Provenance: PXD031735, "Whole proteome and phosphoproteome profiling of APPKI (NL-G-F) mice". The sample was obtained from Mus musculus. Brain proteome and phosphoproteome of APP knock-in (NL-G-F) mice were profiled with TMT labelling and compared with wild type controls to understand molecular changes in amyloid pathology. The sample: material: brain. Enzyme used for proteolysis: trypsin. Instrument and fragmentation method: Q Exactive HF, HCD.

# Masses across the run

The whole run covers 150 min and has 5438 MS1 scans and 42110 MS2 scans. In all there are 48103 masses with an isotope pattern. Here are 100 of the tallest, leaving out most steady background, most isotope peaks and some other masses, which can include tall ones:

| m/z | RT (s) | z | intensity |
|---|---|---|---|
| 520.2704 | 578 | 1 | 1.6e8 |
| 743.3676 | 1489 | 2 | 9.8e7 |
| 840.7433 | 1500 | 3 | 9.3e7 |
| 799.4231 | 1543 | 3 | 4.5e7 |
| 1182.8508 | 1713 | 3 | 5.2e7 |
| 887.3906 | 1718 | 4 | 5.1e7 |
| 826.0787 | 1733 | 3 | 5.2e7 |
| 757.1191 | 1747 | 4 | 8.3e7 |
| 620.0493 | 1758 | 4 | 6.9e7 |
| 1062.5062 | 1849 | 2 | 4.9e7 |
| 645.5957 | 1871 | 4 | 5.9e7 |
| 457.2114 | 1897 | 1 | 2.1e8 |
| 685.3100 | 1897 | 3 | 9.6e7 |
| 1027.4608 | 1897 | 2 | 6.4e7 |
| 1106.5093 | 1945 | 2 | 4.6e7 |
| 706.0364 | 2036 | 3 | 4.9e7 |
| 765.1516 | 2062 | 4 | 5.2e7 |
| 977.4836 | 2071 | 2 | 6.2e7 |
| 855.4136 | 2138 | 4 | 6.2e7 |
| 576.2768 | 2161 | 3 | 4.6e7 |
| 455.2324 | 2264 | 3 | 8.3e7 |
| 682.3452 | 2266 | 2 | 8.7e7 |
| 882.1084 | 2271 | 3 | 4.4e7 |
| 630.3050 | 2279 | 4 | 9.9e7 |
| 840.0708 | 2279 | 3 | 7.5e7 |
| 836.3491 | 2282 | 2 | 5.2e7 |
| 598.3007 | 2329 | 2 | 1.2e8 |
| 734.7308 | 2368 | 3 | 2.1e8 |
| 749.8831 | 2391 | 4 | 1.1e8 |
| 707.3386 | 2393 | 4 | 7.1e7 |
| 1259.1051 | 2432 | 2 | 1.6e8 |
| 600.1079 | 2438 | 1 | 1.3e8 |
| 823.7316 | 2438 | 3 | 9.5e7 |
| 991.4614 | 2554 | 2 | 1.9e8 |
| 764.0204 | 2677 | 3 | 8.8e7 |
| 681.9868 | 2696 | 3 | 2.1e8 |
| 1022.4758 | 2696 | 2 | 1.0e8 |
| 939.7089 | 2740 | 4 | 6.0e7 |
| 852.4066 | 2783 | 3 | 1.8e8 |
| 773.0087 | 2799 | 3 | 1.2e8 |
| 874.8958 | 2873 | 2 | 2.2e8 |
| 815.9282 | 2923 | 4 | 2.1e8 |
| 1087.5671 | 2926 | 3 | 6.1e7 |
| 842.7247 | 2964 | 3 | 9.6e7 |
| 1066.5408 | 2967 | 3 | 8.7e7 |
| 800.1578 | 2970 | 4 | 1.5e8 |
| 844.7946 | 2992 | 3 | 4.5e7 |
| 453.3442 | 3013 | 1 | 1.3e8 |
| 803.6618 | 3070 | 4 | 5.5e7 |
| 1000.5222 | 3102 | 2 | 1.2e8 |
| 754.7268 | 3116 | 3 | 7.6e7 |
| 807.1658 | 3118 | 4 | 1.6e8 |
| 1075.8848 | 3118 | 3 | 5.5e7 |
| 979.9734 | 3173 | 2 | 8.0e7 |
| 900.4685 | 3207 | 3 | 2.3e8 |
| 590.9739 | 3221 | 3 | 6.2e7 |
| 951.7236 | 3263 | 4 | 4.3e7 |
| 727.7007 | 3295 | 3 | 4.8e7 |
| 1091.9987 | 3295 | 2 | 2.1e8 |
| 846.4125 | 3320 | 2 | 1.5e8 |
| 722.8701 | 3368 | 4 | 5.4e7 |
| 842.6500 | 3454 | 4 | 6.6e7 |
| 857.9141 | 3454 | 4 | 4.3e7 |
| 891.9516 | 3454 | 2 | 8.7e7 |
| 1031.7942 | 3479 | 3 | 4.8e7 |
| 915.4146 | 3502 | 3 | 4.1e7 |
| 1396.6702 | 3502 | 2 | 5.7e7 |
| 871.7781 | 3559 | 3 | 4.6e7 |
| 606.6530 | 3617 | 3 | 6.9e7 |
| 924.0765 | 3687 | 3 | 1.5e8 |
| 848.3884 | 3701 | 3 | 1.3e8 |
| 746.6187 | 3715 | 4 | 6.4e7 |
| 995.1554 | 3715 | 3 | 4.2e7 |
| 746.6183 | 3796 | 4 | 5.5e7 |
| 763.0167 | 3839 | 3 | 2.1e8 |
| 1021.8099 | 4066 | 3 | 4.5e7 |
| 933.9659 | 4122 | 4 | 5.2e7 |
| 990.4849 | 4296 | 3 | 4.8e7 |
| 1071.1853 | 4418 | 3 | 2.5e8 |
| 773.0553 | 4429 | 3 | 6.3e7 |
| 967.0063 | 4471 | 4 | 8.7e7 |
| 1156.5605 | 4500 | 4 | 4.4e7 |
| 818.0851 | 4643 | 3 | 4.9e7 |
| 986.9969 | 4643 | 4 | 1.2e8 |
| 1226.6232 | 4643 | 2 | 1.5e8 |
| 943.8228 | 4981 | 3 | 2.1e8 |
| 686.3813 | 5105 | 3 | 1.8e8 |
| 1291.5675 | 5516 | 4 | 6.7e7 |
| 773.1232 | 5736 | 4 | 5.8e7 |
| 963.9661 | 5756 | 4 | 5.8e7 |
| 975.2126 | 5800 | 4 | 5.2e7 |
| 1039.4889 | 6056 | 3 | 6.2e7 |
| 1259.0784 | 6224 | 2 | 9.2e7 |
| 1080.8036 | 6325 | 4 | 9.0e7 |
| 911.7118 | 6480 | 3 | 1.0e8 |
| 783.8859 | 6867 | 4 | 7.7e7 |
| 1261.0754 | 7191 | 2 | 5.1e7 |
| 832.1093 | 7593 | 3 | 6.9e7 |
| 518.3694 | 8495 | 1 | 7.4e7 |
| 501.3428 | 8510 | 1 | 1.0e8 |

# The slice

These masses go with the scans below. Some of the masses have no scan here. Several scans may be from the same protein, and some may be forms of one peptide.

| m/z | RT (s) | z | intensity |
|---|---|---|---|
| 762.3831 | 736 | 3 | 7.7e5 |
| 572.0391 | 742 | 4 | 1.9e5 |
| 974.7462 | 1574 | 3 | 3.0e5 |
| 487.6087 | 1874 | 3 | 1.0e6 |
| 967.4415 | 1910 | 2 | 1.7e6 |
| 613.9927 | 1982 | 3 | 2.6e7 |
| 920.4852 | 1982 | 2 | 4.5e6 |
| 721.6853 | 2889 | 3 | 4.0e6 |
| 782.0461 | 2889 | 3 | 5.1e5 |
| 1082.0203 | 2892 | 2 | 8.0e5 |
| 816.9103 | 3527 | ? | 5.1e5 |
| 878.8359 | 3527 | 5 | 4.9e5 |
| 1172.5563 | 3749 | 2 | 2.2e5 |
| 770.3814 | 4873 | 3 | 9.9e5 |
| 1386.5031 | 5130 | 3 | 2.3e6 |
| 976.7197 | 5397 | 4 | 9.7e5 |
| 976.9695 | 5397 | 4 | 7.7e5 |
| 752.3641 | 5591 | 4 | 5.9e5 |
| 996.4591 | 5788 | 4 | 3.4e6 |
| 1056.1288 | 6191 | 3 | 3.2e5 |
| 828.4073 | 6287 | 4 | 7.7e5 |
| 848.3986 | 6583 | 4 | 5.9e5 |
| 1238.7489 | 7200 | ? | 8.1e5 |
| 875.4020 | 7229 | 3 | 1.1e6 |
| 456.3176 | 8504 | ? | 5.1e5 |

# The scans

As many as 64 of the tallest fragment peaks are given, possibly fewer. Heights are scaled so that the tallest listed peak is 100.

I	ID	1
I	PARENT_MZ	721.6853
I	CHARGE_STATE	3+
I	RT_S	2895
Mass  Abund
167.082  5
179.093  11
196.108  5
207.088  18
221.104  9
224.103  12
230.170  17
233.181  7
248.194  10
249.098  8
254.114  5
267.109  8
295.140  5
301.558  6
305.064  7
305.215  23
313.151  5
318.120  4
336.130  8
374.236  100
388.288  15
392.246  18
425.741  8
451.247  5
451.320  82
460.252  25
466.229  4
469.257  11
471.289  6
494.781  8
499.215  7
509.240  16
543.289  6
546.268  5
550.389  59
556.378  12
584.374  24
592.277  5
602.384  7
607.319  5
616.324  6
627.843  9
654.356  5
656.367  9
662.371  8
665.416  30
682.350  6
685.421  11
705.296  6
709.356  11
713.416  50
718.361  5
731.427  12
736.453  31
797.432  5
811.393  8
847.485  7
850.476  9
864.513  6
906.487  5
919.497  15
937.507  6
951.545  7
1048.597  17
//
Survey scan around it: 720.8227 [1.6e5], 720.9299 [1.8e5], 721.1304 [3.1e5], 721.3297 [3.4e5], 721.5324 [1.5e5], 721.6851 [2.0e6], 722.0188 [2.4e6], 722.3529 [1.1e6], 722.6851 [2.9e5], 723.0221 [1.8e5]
Top candidate: (tmtpro)-S(ph)PLEHS(ph)PSQADVK(tmtpro), 99%
Protein: Voltage-gated delayed rectifier potassium channel KCNH5 (Kcnh5, Q920E3)
Annotated peaks: 249.098 -> int(EH-H2O), 267.109 -> int(EH), 295.140 -> int(PSQ-H2O), 305.064 -> int(HS(ph)), 305.215 -> whole tag, 313.151 -> int(PSQ), 425.741 -> b5-H3PO4++, 451.320 -> y1, 471.289 -> b2-H3PO4, 499.215 -> int(PSQAD), 509.240 -> b6-H3PO4++, 550.389 -> y2, 584.374 -> b3-H3PO4, 627.843 -> y9-H3PO4++, 654.356 -> a3, 665.416 -> y3, 682.350 -> b3, 705.296 -> b9-H2O++, 713.416 -> b4-H3PO4, 736.453 -> y4, 797.432 -> y12-H3PO4++, 811.393 -> b4, 847.485 -> y5-NH3, 850.476 -> b5-H3PO4, 864.513 -> y5, 951.545 -> y6, 1048.597 -> y7

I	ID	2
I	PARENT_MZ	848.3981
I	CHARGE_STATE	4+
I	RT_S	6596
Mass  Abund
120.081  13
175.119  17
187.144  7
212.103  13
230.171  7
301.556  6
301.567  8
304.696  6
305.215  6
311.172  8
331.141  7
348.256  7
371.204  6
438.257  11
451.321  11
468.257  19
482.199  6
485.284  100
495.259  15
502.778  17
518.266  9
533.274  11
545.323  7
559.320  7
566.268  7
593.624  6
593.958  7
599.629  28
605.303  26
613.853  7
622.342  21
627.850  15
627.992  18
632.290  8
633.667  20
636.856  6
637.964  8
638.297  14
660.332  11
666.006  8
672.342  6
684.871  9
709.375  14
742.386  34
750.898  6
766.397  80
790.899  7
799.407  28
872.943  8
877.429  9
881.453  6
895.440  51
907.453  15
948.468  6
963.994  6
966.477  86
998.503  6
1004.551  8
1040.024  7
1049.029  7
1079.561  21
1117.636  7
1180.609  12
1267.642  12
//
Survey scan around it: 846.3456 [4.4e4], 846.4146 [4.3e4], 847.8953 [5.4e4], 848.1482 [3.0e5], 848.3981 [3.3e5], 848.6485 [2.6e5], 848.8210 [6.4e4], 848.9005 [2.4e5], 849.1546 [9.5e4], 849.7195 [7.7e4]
Top candidate: (tmtpro)-FRT(ph)PSELHNDNFS(ph)LSTIAEGSHPNVR selected as M+1, 60% / (tmtpro)-FRTPS(ph)ELHNDNFS(ph)LSTIAEGSHPNVR selected as M+1, 20% / (tmtpro)-FRT(ph)PSELHNDNFSLS(ph)TIAEGSHPNVR selected as M+1, 10%
These differ only in where the modification sits.
Protein: Chondroitin sulfate proteoglycan 5 (Cspg5, Q71M36)
Annotated peaks (best match): 120.081 -> F immonium, 175.119 -> y1, 212.103 -> int(PN), 304.696 -> b2++, 305.215 -> whole tag, 311.172 -> int(PNV), 371.204 -> y3-NH3, 438.257 -> b5-H3PO4++, 468.257 -> y4-NH3, 485.284 -> y4, 502.778 -> b6-H3PO4++, 559.320 -> b7-H3PO4++, 622.342 -> y5, 627.850 -> b8-H3PO4++, 684.871 -> b9-H3PO4++, 709.375 -> y6, 742.386 -> b10-H3PO4++, 766.397 -> y7, 799.407 -> b11-H3PO4++, 872.943 -> b12-H3PO4++, 877.429 -> y8-H2O, 895.440 -> y8, 948.468 -> y9-H2O, 966.477 -> y9, 1004.551 -> b6-H3PO4, 1079.561 -> y10, 1117.636 -> b7-H3PO4, 1180.609 -> y11, 1267.642 -> y12

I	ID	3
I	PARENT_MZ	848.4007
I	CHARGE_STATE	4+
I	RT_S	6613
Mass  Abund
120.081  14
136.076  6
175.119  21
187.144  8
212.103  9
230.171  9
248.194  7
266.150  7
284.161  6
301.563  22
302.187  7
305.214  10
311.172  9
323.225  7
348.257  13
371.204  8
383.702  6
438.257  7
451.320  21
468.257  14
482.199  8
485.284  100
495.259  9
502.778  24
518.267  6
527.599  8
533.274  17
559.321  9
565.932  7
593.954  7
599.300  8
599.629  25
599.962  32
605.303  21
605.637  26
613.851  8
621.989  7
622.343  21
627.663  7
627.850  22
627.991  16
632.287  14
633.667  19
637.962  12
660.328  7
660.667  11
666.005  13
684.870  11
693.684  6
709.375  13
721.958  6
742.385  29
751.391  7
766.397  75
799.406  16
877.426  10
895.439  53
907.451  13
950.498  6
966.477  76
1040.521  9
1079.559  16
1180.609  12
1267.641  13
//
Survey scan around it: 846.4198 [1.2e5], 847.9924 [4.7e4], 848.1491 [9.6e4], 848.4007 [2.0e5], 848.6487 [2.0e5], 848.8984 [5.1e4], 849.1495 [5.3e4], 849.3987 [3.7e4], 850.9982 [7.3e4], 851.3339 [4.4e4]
Top candidate: (tmtpro)-FRT(ph)PSELHNDNFS(ph)LSTIAEGSHPNVR selected as M+1, 65% / (tmtpro)-FRTPS(ph)ELHNDNFS(ph)LSTIAEGSHPNVR selected as M+1, 25% / (tmtpro)-FRT(ph)PSELHNDNFSLS(ph)TIAEGSHPNVR selected as M+1, 5%
These differ only in where the modification sits.
Protein: Chondroitin sulfate proteoglycan 5 (Cspg5, Q71M36)
Annotated peaks (best match): 120.081 -> F immonium, 175.119 -> y1, 212.103 -> int(PN), 305.214 -> whole tag, 311.172 -> int(PNV), 371.204 -> y3-NH3, 383.702 -> y7++, 438.257 -> b5-H3PO4++, 468.257 -> y4-NH3, 485.284 -> y4, 502.778 -> b6-H3PO4++, 559.321 -> b7-H3PO4++, 565.932 -> b11+++, 599.300 -> b7-H2O++, 622.343 -> y5, 627.850 -> b8-H3PO4++, 684.870 -> b9-H3PO4++, 709.375 -> y6, 742.385 -> b10-H3PO4++, 766.397 -> y7, 799.406 -> b11-H3PO4++, 877.426 -> y8-H2O, 895.439 -> y8, 966.477 -> y9, 1079.559 -> y10, 1180.609 -> y11, 1267.641 -> y12

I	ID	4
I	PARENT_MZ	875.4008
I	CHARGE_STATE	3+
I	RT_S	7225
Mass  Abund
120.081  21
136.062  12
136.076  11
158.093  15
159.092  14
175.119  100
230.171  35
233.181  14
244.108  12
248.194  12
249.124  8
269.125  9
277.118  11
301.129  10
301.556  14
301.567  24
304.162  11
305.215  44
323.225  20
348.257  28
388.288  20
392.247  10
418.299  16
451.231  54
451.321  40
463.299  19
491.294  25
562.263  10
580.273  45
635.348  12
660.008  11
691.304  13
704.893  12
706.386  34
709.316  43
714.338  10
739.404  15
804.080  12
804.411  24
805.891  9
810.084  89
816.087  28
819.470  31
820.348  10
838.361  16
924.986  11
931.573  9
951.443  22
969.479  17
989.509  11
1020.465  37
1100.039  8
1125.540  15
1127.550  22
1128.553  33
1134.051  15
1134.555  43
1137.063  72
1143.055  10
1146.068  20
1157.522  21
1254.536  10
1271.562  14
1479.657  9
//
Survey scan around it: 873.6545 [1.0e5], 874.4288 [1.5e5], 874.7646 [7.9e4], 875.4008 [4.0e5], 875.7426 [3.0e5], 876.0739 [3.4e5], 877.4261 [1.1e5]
Top candidate: (tmtpro)-WGSALLS(ph)RNHS(ph)LEEEFER, 99%
Protein: PEX5-related protein (Pex5l, Q8C437)
Annotated peaks: 120.081 -> F immonium, 158.093 -> y1-NH3, 159.092 -> W immonium, 175.119 -> y1, 249.124 -> int(EF-CO), 277.118 -> int(EF), 304.162 -> y2, 305.215 -> whole tag, 451.231 -> y3, 463.299 -> a1, 491.294 -> b1, 562.263 -> y4-H2O, 580.273 -> y4, 635.348 -> b3, 691.304 -> y5-H2O, 704.893 -> b10-H3PO4++, 706.386 -> b4, 709.316 -> y5, 714.338 -> y11-H3PO4++, 819.470 -> b5, 820.348 -> y6-H2O, 838.361 -> y6, 951.443 -> y7, 1020.465 -> y8-H3PO4, 1157.522 -> y9-H3PO4, 1271.562 -> y10-H3PO4

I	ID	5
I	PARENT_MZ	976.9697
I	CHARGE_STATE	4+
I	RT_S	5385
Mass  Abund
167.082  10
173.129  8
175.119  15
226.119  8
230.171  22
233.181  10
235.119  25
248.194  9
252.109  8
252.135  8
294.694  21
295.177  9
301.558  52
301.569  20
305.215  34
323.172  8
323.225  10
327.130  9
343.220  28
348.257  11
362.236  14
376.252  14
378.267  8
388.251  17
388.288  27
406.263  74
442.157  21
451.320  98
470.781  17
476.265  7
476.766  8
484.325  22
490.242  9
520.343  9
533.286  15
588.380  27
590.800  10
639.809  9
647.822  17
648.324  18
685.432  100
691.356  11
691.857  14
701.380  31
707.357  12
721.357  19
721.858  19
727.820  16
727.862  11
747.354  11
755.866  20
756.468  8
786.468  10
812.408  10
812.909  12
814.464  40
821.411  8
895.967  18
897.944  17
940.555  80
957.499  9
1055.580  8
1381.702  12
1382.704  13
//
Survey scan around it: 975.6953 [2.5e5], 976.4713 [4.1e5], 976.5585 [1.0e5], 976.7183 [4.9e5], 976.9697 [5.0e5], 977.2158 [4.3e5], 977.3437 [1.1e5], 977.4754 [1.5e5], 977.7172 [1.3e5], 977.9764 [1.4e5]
Top candidate: (tmtpro)-TPS(ph)ELHNDNFSLSTIAEGSHPNDDPSAPHK(tmtpro) selected as M+2, 75% / (tmtpro)-T(ph)PSELHNDNFSLSTIAEGSHPNDDPSAPHK(tmtpro) selected as M+2, 20%
These differ only in where the modification sits.
Protein: a variant or close relative of Chondroitin sulfate proteoglycan 5 (Cspg5, Q71M36)
Annotated peaks (best match): 235.119 -> int(HP), 252.109 -> int(HN), 294.694 -> y2++, 305.215 -> whole tag, 327.130 -> int(PND), 343.220 -> y3++, 378.267 -> a1, 406.263 -> b1, 442.157 -> int(PNDD), 451.320 -> y1, 470.781 -> y6++, 476.265 -> b6-H3PO4++, 476.766 -> b6-H3PO4++ 13C, 490.242 -> int(PSAPH), 533.286 -> b7-H3PO4++, 588.380 -> y2, 590.800 -> b8-H3PO4++, 647.822 -> b9-H3PO4++, 648.324 -> b9-H3PO4++ 13C, 685.432 -> y3, 691.356 -> y10++, 691.857 -> y10++ 13C, 701.380 -> b4-H3PO4, 721.357 -> b10-H3PO4++, 721.858 -> b10-H3PO4++ 13C, 756.468 -> y4, 814.464 -> b5-H3PO4, 821.411 -> b12-H3PO4++, 940.555 -> y6, 1055.580 -> y7, 1381.702 -> y10, 1382.704 -> y10 13C

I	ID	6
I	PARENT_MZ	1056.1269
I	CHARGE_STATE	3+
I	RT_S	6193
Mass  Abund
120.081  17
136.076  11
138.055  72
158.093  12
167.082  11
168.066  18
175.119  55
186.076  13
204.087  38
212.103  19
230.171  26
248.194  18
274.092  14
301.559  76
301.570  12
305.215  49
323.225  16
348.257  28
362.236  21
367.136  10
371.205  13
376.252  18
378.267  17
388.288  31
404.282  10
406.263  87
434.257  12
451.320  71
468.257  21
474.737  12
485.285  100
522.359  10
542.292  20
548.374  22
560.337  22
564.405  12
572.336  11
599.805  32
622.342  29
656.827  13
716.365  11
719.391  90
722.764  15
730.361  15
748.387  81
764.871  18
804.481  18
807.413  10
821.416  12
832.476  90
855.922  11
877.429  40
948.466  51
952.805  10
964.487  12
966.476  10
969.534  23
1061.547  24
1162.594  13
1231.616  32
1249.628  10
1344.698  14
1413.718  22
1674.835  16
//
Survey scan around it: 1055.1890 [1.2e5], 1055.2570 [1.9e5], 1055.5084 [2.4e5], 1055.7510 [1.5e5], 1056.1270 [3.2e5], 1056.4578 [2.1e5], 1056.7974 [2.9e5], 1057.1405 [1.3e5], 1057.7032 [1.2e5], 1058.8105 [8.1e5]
Top candidate: (tmtpro)-TPSELHNDNFS(ph)LS(ph)TIAEGS(ph)HPNVR, 95%
Protein: Chondroitin sulfate proteoglycan 5 (Cspg5, Q71M36)
Annotated peaks: 120.081 -> F immonium, 158.093 -> y1-NH3, 175.119 -> y1, 212.103 -> int(PN), 305.215 -> whole tag, 367.136 -> int(HND), 371.205 -> y3-NH3, 378.267 -> a1, 406.263 -> b1, 468.257 -> y4-NH3, 474.737 -> y9-H3PO4++, 485.285 -> y4, 542.292 -> b7++, 572.336 -> b3-H2O, 599.805 -> b8++, 622.342 -> y5, 656.827 -> b9++, 719.391 -> b4, 730.361 -> b10++, 748.387 -> y7-H3PO4, 764.871 -> b11-H3PO4++, 804.481 -> a5, 821.416 -> b12-H3PO4++, 832.476 -> b5, 877.429 -> y8-H3PO4, 948.466 -> y9-H3PO4, 969.534 -> b6, 1061.547 -> y10-H3PO4, 1162.594 -> y11-H3PO4

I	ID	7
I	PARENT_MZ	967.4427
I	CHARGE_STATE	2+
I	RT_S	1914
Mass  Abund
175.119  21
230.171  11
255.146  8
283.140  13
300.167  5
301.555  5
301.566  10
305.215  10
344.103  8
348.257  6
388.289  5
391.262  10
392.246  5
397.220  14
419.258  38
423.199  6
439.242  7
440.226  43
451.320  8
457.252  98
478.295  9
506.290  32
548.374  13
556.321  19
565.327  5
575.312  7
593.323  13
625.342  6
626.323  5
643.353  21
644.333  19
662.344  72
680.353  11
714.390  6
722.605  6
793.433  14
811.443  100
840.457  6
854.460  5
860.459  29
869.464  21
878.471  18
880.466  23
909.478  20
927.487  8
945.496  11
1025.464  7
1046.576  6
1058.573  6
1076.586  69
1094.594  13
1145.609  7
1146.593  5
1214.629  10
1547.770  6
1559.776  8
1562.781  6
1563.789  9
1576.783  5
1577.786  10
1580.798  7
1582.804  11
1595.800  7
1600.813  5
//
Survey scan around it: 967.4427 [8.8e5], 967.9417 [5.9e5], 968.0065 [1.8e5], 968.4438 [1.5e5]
Top candidate: (tmtpro)-NSSS(ph)PVS(ph)PASVPGQR, 95%
Protein: Probable E3 ubiquitin-protein ligase IRF2BPL (Irf2bpl, Q8K3X4)
Annotated peaks: 175.119 -> y1, 283.140 -> int(PGQ), 305.215 -> whole tag, 391.262 -> a1, 397.220 -> y8-H2O++, 419.258 -> b1, 439.242 -> y4-H2O, 440.226 -> y4-NH3, 457.252 -> y4, 478.295 -> a2, 506.290 -> b2, 556.321 -> y5, 565.327 -> a3, 575.312 -> b3-H2O, 593.323 -> b3, 625.342 -> y6-H2O, 626.323 -> y6-NH3, 643.353 -> y6, 662.344 -> b4-H3PO4, 714.390 -> y7, 793.433 -> y8-H2O, 811.443 -> y8, 880.466 -> y9-H3PO4, 1025.464 -> b7-H3PO4, 1076.586 -> y11-H3PO4

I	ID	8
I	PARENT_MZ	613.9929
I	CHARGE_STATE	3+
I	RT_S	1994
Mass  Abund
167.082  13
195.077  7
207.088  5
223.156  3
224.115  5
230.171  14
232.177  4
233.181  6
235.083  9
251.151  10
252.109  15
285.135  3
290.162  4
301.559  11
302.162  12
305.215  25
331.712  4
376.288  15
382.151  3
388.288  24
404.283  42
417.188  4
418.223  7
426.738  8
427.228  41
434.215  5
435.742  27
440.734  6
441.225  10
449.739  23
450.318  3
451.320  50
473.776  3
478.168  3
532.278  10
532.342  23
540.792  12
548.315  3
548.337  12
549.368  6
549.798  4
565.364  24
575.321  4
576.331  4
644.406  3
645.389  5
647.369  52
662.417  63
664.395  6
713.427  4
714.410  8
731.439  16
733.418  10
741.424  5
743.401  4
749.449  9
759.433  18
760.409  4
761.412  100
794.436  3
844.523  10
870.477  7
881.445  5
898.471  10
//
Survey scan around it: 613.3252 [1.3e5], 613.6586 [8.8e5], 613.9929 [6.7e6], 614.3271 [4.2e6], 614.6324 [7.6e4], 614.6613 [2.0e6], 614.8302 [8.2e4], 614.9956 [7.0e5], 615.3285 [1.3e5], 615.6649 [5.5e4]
Top candidate: (tmtpro)-VQDNHLS(ph)PNK(tmtpro), 99%
Protein: Potassium voltage-gated channel subfamily B member 1 (Kcnb1, Q03717)
Annotated peaks: 223.156 -> int(HL-CO), 224.115 -> int(NH-CO), 251.151 -> int(HL), 252.109 -> int(NH), 305.215 -> whole tag, 331.712 -> y3++, 376.288 -> a1, 404.283 -> b1, 440.734 -> b5-H2O++, 441.225 -> b5-NH3++, 449.739 -> b5++, 451.320 -> y1, 532.342 -> b2, 540.792 -> b7-H3PO4++, 548.315 -> y7-H3PO4++, 548.337 -> y2-NH3, 565.364 -> y2, 644.406 -> y3-H2O, 645.389 -> y3-NH3, 647.369 -> b3, 662.417 -> y3, 731.439 -> y4-H3PO4, 733.418 -> a4, 743.401 -> b4-H2O, 761.412 -> b4, 844.523 -> y5-H3PO4, 870.477 -> a5, 881.445 -> b5-NH3, 898.471 -> b5

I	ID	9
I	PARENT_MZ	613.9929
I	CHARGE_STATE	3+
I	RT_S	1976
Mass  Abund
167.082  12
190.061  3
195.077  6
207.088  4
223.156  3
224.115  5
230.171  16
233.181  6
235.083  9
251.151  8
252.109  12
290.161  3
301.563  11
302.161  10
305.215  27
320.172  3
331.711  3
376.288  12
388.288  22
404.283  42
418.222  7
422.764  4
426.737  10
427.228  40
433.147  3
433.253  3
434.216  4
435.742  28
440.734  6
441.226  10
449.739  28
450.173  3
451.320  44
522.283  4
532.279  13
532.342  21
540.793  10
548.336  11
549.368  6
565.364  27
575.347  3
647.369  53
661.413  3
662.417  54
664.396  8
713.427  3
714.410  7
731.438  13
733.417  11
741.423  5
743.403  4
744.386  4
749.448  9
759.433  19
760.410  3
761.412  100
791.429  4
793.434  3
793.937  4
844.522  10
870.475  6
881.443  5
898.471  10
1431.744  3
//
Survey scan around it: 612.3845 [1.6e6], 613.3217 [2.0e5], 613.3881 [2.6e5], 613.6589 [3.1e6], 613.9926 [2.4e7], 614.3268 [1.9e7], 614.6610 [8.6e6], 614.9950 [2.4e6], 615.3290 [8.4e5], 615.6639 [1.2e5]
The same precursor as scan 8 and at about the same time. The peaks in common include that scan's b3, b4, b5, b5++, y1, y2, y3 and y3++.
Top candidate: (tmtpro)-VQDNHLS(ph)PNK(tmtpro), 99%
Protein: Potassium voltage-gated channel subfamily B member 1 (Kcnb1, Q03717)
Annotated peaks: 223.156 -> int(HL-CO), 224.115 -> int(NH-CO), 251.151 -> int(HL), 252.109 -> int(NH), 305.215 -> whole tag, 331.711 -> y3++, 376.288 -> a1, 404.283 -> b1, 422.764 -> y5-H3PO4++, 440.734 -> b5-H2O++, 441.226 -> b5-NH3++, 449.739 -> b5++, 451.320 -> y1, 532.342 -> b2, 540.793 -> b7-H3PO4++, 548.336 -> y2-NH3, 565.364 -> y2, 647.369 -> b3, 662.417 -> y3, 731.438 -> y4-H3PO4, 733.417 -> a4, 743.403 -> b4-H2O, 744.386 -> b4-NH3, 761.412 -> b4, 844.522 -> y5-H3PO4, 870.475 -> a5, 881.443 -> b5-NH3, 898.471 -> b5

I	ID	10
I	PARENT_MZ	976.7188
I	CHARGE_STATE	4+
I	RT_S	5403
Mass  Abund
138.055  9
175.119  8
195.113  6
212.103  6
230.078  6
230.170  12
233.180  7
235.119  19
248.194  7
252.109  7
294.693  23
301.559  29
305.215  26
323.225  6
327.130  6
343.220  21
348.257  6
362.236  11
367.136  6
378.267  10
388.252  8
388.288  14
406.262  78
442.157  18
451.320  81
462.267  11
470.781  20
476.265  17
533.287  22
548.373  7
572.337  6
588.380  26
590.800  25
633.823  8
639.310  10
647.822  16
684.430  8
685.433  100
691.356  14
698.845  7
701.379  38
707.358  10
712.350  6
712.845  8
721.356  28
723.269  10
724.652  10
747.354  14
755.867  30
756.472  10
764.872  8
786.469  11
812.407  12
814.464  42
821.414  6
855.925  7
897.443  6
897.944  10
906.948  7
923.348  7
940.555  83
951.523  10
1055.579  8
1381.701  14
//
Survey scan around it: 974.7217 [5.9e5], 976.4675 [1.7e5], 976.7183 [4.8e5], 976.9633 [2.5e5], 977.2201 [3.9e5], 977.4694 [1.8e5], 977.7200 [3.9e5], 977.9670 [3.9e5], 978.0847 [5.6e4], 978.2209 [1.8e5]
Top candidate: (tmtpro)-TPS(ph)ELHNDNFSLSTIAEGSHPNDDPSAPHK(tmtpro) selected as M+1, 90% / (tmtpro)-T(ph)PSELHNDNFSLSTIAEGSHPNDDPSAPHK(tmtpro) selected as M+1, 10%
These differ only in where the modification sits.
Protein: a variant or close relative of Chondroitin sulfate proteoglycan 5 (Cspg5, Q71M36)
Annotated peaks (best match): 212.103 -> int(PN), 230.078 -> int(ND), 235.119 -> int(HP), 252.109 -> int(HN), 294.693 -> y2++, 305.215 -> whole tag, 327.130 -> int(PND), 343.220 -> y3++, 367.136 -> int(HND), 378.267 -> a1, 406.262 -> b1, 442.157 -> int(PNDD), 451.320 -> y1, 462.267 -> y6-NH3++, 470.781 -> y6++, 476.265 -> b6-H3PO4++, 533.287 -> b7-H3PO4++, 572.337 -> b3-H3PO4, 588.380 -> y2, 590.800 -> b8-H3PO4++, 633.823 -> y9-H2O++, 647.822 -> b9-H3PO4++, 685.433 -> y3, 691.356 -> y10++, 701.379 -> b4-H3PO4, 721.356 -> b10-H3PO4++, 756.472 -> y4, 764.872 -> b11-H3PO4++, 814.464 -> b5-H3PO4, 821.414 -> b12-H3PO4++, 940.555 -> y6, 951.523 -> b6-H3PO4, 1055.579 -> y7, 1381.701 -> y10

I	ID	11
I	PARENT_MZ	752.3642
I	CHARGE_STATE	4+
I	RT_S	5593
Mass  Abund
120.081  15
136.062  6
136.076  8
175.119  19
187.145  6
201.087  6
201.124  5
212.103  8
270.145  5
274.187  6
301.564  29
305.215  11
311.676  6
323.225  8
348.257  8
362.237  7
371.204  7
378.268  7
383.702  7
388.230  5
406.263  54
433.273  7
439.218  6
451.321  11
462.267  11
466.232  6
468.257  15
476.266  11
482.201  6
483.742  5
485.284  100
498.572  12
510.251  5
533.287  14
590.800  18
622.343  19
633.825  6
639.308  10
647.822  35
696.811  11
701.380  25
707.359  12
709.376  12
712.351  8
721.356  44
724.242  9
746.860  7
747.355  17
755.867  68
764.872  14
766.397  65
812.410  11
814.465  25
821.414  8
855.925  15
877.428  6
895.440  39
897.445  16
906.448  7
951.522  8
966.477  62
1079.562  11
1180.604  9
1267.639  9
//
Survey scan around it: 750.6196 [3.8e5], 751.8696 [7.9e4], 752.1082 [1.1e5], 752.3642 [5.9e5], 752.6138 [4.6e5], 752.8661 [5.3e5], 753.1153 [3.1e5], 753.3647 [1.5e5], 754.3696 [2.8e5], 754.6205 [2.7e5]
Against scan 6, the neutral mass is about 159.93 Da lighter. Recurring here: scan 6's b1, y1, y4 and y5.
Top candidate: (tmtpro)-TPS(ph)ELHNDNFSLSTIAEGSHPNVR, 95%
Protein: Chondroitin sulfate proteoglycan 5 (Cspg5, Q71M36)
Annotated peaks: 120.081 -> F immonium, 175.119 -> y1, 201.087 -> int(AE), 201.124 -> int(SL), 212.103 -> int(PN), 274.187 -> y2, 305.215 -> whole tag, 311.676 -> y5++, 371.204 -> y3-NH3, 378.268 -> a1, 383.702 -> y7++, 388.230 -> y3, 406.263 -> b1, 439.218 -> y8-H2O++, 468.257 -> y4-NH3, 476.266 -> b6-H3PO4++, 483.742 -> y9++, 485.284 -> y4, 533.287 -> b7-H3PO4++, 622.343 -> y5, 647.822 -> b9-H3PO4++, 696.811 -> b9++, 701.380 -> b4-H3PO4, 709.376 -> y6, 721.356 -> b10-H3PO4++, 764.872 -> b11-H3PO4++, 766.397 -> y7, 814.465 -> b5-H3PO4, 821.414 -> b12-H3PO4++, 855.925 -> y16-H2O++, 877.428 -> y8-H2O, 895.440 -> y8, 951.522 -> b6-H3PO4, 966.477 -> y9, 1079.562 -> y10, 1180.604 -> y11, 1267.639 -> y12

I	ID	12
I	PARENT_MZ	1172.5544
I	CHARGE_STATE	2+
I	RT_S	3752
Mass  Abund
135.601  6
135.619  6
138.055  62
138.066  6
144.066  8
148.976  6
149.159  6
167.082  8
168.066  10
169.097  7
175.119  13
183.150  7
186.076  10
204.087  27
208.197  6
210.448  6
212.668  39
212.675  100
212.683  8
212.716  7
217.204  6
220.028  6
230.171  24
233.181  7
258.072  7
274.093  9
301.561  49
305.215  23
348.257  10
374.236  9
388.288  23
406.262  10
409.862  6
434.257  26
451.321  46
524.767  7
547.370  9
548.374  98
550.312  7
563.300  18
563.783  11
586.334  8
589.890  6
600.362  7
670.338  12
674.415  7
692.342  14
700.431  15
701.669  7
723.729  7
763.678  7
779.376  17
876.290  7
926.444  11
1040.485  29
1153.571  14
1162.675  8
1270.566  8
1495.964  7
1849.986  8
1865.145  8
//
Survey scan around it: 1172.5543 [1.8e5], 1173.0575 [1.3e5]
Top candidate: (tmtpro)-EEESFNIQNSM(ox)S(ph)PK(tmtpro), 80% / (tmtpro)-EEESFNIQNS(ph)M(ox)SPK(tmtpro), 15%
These differ only in where the modification sits.
Protein: Chondroitin sulfate proteoglycan 5 (Cspg5, Q71M36)
Annotated peaks (best match): 305.215 -> whole tag, 406.262 -> a1, 434.257 -> b1, 451.321 -> y1, 548.374 -> y2, 563.300 -> b2, 692.342 -> b3, 779.376 -> b4, 926.444 -> b5, 1040.485 -> b6, 1153.571 -> b7

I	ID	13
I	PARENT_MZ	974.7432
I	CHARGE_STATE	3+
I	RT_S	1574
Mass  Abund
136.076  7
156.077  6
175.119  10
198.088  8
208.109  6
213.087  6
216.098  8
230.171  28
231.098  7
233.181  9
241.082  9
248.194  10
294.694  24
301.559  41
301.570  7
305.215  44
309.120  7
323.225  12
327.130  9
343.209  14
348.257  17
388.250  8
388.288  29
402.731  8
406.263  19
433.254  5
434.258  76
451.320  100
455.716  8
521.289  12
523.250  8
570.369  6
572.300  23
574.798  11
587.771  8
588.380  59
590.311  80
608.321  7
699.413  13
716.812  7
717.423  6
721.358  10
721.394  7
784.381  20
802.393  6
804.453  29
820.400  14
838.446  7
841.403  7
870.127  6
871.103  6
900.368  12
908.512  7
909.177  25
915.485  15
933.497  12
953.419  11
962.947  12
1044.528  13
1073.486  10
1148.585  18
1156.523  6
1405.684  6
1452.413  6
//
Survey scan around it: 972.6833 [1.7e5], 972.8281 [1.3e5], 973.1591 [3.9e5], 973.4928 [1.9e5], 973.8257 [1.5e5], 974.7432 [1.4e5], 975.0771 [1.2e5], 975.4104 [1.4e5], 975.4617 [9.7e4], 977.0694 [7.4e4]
Top candidate: (tmtpro)-ESS(ph)PDGS(ph)YTEEQSQESEHK(tmtpro), 55% / (tmtpro)-ESSPDGS(ph)Y(ph)TEEQSQESEHK(tmtpro), 15% / (tmtpro)-ESS(ph)PDGSYT(ph)EEQSQESEHK(tmtpro), 10% / (tmtpro)-ESSPDGS(ph)YT(ph)EEQSQESEHK(tmtpro), 10%
These differ only in where the modification sits.
Protein: Isoform 3 of Formin-binding protein 1 (Fnbp1, Q80TY0-3)
Annotated peaks (best match): 136.076 -> Y immonium, 198.088 -> int(QS-H2O), 213.087 -> int(PD), 216.098 -> int(QS), 231.098 -> int(TE), 294.694 -> y2++, 305.215 -> whole tag, 402.731 -> y4++, 406.263 -> a1, 434.258 -> b1, 451.320 -> y1, 521.289 -> b2, 570.369 -> y2-H2O, 574.798 -> y7++, 588.380 -> y2, 590.311 -> b3-H3PO4, 699.413 -> y3-H2O, 717.423 -> y3, 802.393 -> b5-H3PO4, 804.453 -> y4, 900.368 -> b5, 915.485 -> y5-H2O, 933.497 -> y5, 962.947 -> y14-H3PO4++, 1044.528 -> y6-NH3, 1148.585 -> y7, 1405.684 -> y9

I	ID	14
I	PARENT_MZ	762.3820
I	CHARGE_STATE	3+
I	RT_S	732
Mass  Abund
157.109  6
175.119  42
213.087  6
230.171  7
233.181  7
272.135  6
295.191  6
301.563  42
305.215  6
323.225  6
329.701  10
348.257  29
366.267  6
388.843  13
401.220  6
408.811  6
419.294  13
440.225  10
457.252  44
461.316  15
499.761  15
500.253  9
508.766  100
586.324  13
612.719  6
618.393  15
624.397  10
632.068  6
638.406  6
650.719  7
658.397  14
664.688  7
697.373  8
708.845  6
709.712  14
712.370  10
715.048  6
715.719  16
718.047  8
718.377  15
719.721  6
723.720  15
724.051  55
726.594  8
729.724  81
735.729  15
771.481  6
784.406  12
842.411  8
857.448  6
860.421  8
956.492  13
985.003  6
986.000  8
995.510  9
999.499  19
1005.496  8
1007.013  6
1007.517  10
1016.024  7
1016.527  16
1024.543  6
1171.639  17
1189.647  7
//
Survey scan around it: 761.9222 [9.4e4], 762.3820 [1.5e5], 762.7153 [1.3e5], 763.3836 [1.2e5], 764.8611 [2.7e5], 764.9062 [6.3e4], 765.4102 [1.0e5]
Top candidate: (tmtpro)-RQS(ph)LTSPDSQSTRPANR, 95%
Protein: HECT-type E3 ubiquitin transferase (Herc1, E9PZP8)
Annotated peaks: 157.109 -> y1-H2O, 175.119 -> y1, 213.087 -> int(PD), 272.135 -> y2-NH3, 295.191 -> b2++, 305.215 -> whole tag, 329.701 -> b3-H3PO4++, 401.220 -> y7++, 440.225 -> y4-NH3, 457.252 -> y4, 461.316 -> b1, 499.761 -> y9-H2O++, 500.253 -> y9-NH3++, 508.766 -> y9++, 586.324 -> b8-H3PO4++, 658.397 -> b3-H3PO4, 697.373 -> y6-NH3, 708.845 -> y13++, 729.724 -> precursor-H3PO4+++, 771.481 -> b4-H3PO4, 784.406 -> y7-NH3, 999.499 -> y9-NH3, 1016.527 -> y9, 1171.639 -> b8-H3PO4

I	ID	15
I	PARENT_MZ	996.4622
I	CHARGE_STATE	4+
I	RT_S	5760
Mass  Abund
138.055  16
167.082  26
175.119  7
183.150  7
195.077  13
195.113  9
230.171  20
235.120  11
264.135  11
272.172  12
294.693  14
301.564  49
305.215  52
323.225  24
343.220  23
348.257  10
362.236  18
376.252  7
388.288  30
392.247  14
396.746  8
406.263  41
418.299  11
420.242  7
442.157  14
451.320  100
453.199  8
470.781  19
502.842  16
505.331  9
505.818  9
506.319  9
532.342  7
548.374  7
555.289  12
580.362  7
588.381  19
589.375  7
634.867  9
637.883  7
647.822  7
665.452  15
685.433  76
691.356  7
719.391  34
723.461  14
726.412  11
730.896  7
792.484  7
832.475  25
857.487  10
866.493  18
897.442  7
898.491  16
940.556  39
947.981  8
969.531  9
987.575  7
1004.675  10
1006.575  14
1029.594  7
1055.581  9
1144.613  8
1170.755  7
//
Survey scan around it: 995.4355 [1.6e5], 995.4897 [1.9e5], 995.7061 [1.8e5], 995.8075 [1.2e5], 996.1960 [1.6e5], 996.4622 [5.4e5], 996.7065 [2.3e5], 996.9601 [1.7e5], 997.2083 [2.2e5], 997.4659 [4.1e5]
Top candidate: (tmtpro)-TPSELHNDNFS(ph)LS(ph)TIAEGSHPNDDPSAPHK(tmtpro), 25% / (tmtpro)-TPSELHNDNFS(ph)LSTIAEGS(ph)HPNDDPSAPHK(tmtpro), 15% / (tmtpro)-TPSELHNDNFSLS(ph)TIAEGS(ph)HPNDDPSAPHK(tmtpro), 15% / (tmtpro)-TPSELHNDNFSLS(ph)T(ph)IAEGSHPNDDPSAPHK(tmtpro), 10%
These differ only in where the modification sits.
Protein: a variant or close relative of Chondroitin sulfate proteoglycan 5 (Cspg5, Q71M36), if the peptide is right
Annotated peaks (best match): 294.693 -> y2++, 305.215 -> whole tag, 343.220 -> y3++, 406.263 -> b1, 442.157 -> int(PNDD), 451.320 -> y1, 470.781 -> y6++, 588.381 -> y2, 647.822 -> b9-H2O++, 685.433 -> y3, 691.356 -> y10++, 719.391 -> b4, 832.475 -> b5, 940.556 -> y6, 969.531 -> b6, 1055.581 -> y7

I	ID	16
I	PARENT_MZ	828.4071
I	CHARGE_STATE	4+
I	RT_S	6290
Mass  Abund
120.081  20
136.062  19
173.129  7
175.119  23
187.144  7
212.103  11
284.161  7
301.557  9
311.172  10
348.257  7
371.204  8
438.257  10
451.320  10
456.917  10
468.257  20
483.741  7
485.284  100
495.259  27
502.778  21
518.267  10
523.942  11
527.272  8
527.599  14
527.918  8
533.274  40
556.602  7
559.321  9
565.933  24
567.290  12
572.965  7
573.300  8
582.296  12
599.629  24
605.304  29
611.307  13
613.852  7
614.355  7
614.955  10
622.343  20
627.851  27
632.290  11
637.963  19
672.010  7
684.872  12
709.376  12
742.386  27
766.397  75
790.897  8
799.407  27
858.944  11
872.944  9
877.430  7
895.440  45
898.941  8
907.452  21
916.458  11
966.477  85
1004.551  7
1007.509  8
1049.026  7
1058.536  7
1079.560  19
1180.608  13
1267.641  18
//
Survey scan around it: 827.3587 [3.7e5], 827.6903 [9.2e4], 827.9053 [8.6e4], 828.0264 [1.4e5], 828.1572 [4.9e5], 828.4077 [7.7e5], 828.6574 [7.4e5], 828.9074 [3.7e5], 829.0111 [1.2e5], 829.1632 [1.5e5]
Top candidate: (tmtpro)-FRT(ph)PSELHNDNFSLSTIAEGSHPNVR selected as M+1, 70% / (tmtpro)-FRTPS(ph)ELHNDNFSLSTIAEGSHPNVR selected as M+1, 25%
These differ only in where the modification sits.
Protein: Chondroitin sulfate proteoglycan 5 (Cspg5, Q71M36)
Annotated peaks (best match): 120.081 -> F immonium, 175.119 -> y1, 212.103 -> int(PN), 311.172 -> int(PNV), 371.204 -> y3-NH3, 438.257 -> b5-H3PO4++, 468.257 -> y4-NH3, 483.741 -> y9++, 485.284 -> y4, 502.778 -> b6-H3PO4++, 527.918 -> b10+++, 559.321 -> b7-H3PO4++, 565.933 -> b11+++, 582.296 -> y11-NH3++, 614.955 -> b12+++, 622.343 -> y5, 627.851 -> b8-H3PO4++, 684.872 -> b9-H3PO4++, 709.376 -> y6, 742.386 -> b10-H3PO4++, 766.397 -> y7, 799.407 -> b11-H3PO4++, 872.944 -> b12-H3PO4++, 877.430 -> y8-H2O, 895.440 -> y8, 916.458 -> b13-H3PO4++, 966.477 -> y9, 1004.551 -> b6-H3PO4, 1079.560 -> y10, 1180.608 -> y11, 1267.641 -> y12

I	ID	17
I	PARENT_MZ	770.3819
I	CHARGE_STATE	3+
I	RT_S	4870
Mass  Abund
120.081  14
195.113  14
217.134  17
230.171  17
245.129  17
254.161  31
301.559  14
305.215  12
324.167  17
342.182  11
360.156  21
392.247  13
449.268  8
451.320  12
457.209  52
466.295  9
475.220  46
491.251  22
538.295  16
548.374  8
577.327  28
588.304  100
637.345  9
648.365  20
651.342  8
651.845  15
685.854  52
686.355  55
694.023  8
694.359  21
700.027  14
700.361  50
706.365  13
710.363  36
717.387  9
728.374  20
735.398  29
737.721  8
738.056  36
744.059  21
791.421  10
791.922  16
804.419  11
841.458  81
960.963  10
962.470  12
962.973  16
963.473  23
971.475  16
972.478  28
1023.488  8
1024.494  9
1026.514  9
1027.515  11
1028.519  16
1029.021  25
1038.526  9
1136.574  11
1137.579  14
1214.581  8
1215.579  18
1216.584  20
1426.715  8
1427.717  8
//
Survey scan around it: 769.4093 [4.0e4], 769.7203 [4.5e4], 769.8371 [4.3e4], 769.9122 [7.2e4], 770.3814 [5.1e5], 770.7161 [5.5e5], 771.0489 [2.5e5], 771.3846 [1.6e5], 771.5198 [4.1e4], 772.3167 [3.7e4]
Top candidate: (tmtpro)-SGQASPSRPES(ph)PRPPFDL, 99%
Protein: Isoform 4 of Dynamin-1 (Dnm1, P39053-4) (or a close relative)
Annotated peaks: 120.081 -> F immonium, 305.215 -> whole tag, 342.182 -> int(PPF), 360.156 -> int(PFD), 392.247 -> b1, 449.268 -> b2, 457.209 -> int(PPFD), 491.251 -> y4, 538.295 -> b8++, 577.327 -> b3, 588.304 -> y5, 648.365 -> b4, 651.342 -> b10++, 685.854 -> b11-H3PO4++, 686.355 -> b11-H3PO4++ 13C, 710.363 -> int(PRPPFD), 717.387 -> b5-H2O, 735.398 -> b5, 737.721 -> precursor-H3PO4+++, 841.458 -> y7, 1023.488 -> b16-NH3++, 1136.574 -> y10-H3PO4, 1137.579 -> y10-H3PO4 13C

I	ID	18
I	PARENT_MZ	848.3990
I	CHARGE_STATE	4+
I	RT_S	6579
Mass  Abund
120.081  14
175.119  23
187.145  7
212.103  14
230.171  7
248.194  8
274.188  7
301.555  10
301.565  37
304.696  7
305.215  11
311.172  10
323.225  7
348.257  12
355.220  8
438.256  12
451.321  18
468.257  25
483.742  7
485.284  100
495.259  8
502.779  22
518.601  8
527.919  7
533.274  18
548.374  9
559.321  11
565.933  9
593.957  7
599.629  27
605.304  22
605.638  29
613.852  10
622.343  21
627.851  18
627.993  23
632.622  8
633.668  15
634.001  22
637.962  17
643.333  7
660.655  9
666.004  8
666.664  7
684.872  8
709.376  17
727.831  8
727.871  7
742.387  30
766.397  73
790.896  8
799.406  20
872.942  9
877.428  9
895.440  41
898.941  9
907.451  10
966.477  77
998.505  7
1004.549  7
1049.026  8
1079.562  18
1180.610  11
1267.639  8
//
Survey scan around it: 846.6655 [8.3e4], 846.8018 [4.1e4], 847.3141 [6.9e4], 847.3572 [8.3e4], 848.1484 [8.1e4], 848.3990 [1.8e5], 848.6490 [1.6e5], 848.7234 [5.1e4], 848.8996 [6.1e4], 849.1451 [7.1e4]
Top candidate: (tmtpro)-FRTPS(ph)ELHNDNFS(ph)LSTIAEGSHPNVR selected as M+1, 65% / (tmtpro)-FRT(ph)PSELHNDNFS(ph)LSTIAEGSHPNVR selected as M+1, 20% / (tmtpro)-FRTPS(ph)ELHNDNFSLS(ph)TIAEGSHPNVR selected as M+1, 10%
These differ only in where the modification sits.
Protein: Chondroitin sulfate proteoglycan 5 (Cspg5, Q71M36)
Annotated peaks (best match): 120.081 -> F immonium, 175.119 -> y1, 212.103 -> int(PN), 274.188 -> y2, 304.696 -> b2++, 305.215 -> whole tag, 311.172 -> int(PNV), 355.220 -> b3++, 438.256 -> b5-H3PO4++, 468.257 -> y4-NH3, 483.742 -> y9++, 485.284 -> y4, 502.779 -> b6-H3PO4++, 527.919 -> b10+++, 559.321 -> b7-H3PO4++, 565.933 -> b11+++, 622.343 -> y5, 627.851 -> b8-H3PO4++, 684.872 -> b9-H3PO4++, 709.376 -> y6, 742.387 -> b10-H3PO4++, 766.397 -> y7, 799.406 -> b11-H3PO4++, 872.942 -> b12-H3PO4++, 877.428 -> y8-H2O, 895.440 -> y8, 966.477 -> y9, 1004.549 -> b6-H3PO4, 1079.562 -> y10, 1180.610 -> y11, 1267.639 -> y12

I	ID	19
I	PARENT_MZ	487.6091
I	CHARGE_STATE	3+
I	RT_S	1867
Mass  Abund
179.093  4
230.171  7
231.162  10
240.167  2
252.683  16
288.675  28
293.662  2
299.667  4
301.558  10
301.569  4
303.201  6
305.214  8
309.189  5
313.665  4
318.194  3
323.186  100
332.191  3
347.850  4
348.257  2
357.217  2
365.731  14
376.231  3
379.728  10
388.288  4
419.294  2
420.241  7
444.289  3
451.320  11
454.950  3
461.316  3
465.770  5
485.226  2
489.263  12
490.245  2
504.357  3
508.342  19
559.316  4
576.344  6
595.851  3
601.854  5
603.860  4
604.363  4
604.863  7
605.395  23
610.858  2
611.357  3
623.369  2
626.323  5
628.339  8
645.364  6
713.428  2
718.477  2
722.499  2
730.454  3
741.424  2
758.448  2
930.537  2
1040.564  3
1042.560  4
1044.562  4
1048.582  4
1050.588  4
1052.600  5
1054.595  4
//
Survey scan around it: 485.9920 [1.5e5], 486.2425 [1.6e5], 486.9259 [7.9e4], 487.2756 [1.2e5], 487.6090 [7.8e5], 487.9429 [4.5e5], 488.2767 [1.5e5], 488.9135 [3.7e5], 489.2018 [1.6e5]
Top candidate: (tmtpro)-RDS(ph)LPGK(tmtpro), 99%
Protein: Kinesin-associated protein 3 (Kifap3, P70188)
Annotated peaks: 231.162 -> b1++, 288.675 -> b2++, 303.201 -> y3++, 305.214 -> whole tag, 323.186 -> b3-H3PO4++, 379.728 -> b4-H3PO4++, 451.320 -> y1, 454.950 -> precursor-H3PO4+++, 461.316 -> b1, 508.342 -> y2, 559.316 -> b2-NH3, 576.344 -> b2, 605.395 -> y3, 645.364 -> b3-H3PO4, 718.477 -> y4, 758.448 -> b4-H3PO4

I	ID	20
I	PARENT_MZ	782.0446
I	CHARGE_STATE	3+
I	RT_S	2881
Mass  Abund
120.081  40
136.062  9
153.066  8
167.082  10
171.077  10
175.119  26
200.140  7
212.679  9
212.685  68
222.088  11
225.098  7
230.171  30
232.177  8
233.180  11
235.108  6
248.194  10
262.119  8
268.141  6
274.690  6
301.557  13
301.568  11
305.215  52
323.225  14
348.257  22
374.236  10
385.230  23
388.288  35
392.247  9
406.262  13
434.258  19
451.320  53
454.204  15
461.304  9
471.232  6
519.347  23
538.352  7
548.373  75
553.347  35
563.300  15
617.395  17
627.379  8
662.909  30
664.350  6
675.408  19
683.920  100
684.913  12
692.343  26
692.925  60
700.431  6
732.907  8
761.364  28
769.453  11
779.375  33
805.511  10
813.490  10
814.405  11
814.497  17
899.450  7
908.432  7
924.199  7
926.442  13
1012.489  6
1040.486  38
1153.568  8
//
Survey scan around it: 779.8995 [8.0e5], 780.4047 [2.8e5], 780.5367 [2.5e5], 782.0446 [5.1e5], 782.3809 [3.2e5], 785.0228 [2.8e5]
Top candidate: (tmtpro)-EEESFNIQNSM(ox)S(ph)PK(tmtpro), 85%
Protein: Chondroitin sulfate proteoglycan 5 (Cspg5, Q71M36)
Annotated peaks: 120.081 -> F immonium, 274.690 -> y2++, 305.215 -> whole tag, 406.262 -> a1, 434.258 -> b1, 451.320 -> y1, 548.373 -> y2, 563.300 -> b2, 617.395 -> y3-H3PO4, 664.350 -> a3, 692.343 -> b3, 761.364 -> b4-H2O, 779.375 -> b4, 908.432 -> b5-H2O, 926.442 -> b5, 1012.489 -> a6, 1040.486 -> b6, 1153.568 -> b7

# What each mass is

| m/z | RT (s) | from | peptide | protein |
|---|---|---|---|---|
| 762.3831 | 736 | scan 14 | (tmtpro)-RQS(ph)LTSPDSQSTRPANR | Herc1 |
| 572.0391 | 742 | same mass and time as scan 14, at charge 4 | (tmtpro)-RQS(ph)LTSPDSQSTRPANR | Herc1 |
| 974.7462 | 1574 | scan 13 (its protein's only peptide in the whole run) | (tmtpro)-ESS(ph)PDGS(ph)YTEEQSQESEHK(tmtpro) (site uncertain) | Fnbp1 (rests on one peptide) |
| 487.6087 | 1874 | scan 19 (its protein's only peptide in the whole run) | (tmtpro)-RDS(ph)LPGK(tmtpro) | Kifap3 (rests on one peptide) |
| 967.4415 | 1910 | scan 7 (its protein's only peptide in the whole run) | (tmtpro)-NSSS(ph)PVS(ph)PASVPGQR | Irf2bpl (rests on one peptide) |
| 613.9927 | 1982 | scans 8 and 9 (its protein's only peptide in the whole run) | (tmtpro)-VQDNHLS(ph)PNK(tmtpro) | Kcnb1 (rests on one peptide) |
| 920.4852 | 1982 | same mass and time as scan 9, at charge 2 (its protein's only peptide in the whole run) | (tmtpro)-VQDNHLS(ph)PNK(tmtpro) | Kcnb1 (rests on one peptide) |
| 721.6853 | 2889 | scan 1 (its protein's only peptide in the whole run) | (tmtpro)-S(ph)PLEHS(ph)PSQADVK(tmtpro) | Kcnh5 (rests on one peptide) |
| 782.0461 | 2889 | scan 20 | (tmtpro)-EEESFNIQNSM(ox)S(ph)PK(tmtpro) | Cspg5 |
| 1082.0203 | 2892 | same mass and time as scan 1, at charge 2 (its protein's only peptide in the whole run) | (tmtpro)-S(ph)PLEHS(ph)PSQADVK(tmtpro) | Kcnh5 (rests on one peptide) |
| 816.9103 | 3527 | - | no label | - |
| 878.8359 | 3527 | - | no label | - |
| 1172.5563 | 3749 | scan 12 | (tmtpro)-EEESFNIQNSM(ox)S(ph)PK(tmtpro) (site uncertain) | Cspg5 |
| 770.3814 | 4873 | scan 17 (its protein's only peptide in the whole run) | (tmtpro)-SGQASPSRPES(ph)PRPPFDL | Dnm1 (or a close relative) (rests on one peptide) |
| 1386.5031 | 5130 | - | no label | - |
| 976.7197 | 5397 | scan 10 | (tmtpro)-TPS(ph)ELHNDNFSLSTIAEGSHPNDDPSAPHK(tmtpro) selected as M+1 (site uncertain) | a variant or close relative of Cspg5 |
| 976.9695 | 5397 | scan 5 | (tmtpro)-TPS(ph)ELHNDNFSLSTIAEGSHPNDDPSAPHK(tmtpro) selected as M+2 (site uncertain) | a variant or close relative of Cspg5 |
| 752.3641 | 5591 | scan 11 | (tmtpro)-TPS(ph)ELHNDNFSLSTIAEGSHPNVR | Cspg5 |
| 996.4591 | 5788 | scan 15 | (tmtpro)-TPSELHNDNFS(ph)LS(ph)TIAEGSHPNDDPSAPHK(tmtpro) (only a guess) | a variant or close relative of Cspg5, if the peptide is right |
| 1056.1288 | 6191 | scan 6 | (tmtpro)-TPSELHNDNFS(ph)LS(ph)TIAEGS(ph)HPNVR | Cspg5 |
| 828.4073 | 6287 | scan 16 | (tmtpro)-FRT(ph)PSELHNDNFSLSTIAEGSHPNVR selected as M+1 (site uncertain) | Cspg5 |
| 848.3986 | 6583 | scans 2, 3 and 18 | (tmtpro)-FRTPS(ph)ELHNDNFS(ph)LSTIAEGSHPNVR selected as M+1 (site uncertain) | Cspg5 |
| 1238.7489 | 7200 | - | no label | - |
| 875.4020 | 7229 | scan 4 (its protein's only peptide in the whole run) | (tmtpro)-WGSALLS(ph)RNHS(ph)LEEEFER | Pex5l (rests on one peptide) |
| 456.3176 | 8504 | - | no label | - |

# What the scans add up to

- Scans 2, 3, 5, 6, 10, 11, 12, 16, 18 and 20: 4 peptides of Chondroitin sulfate proteoglycan 5 (Cspg5, Q71M36) or of its close relatives. Scan 15 may belong here too.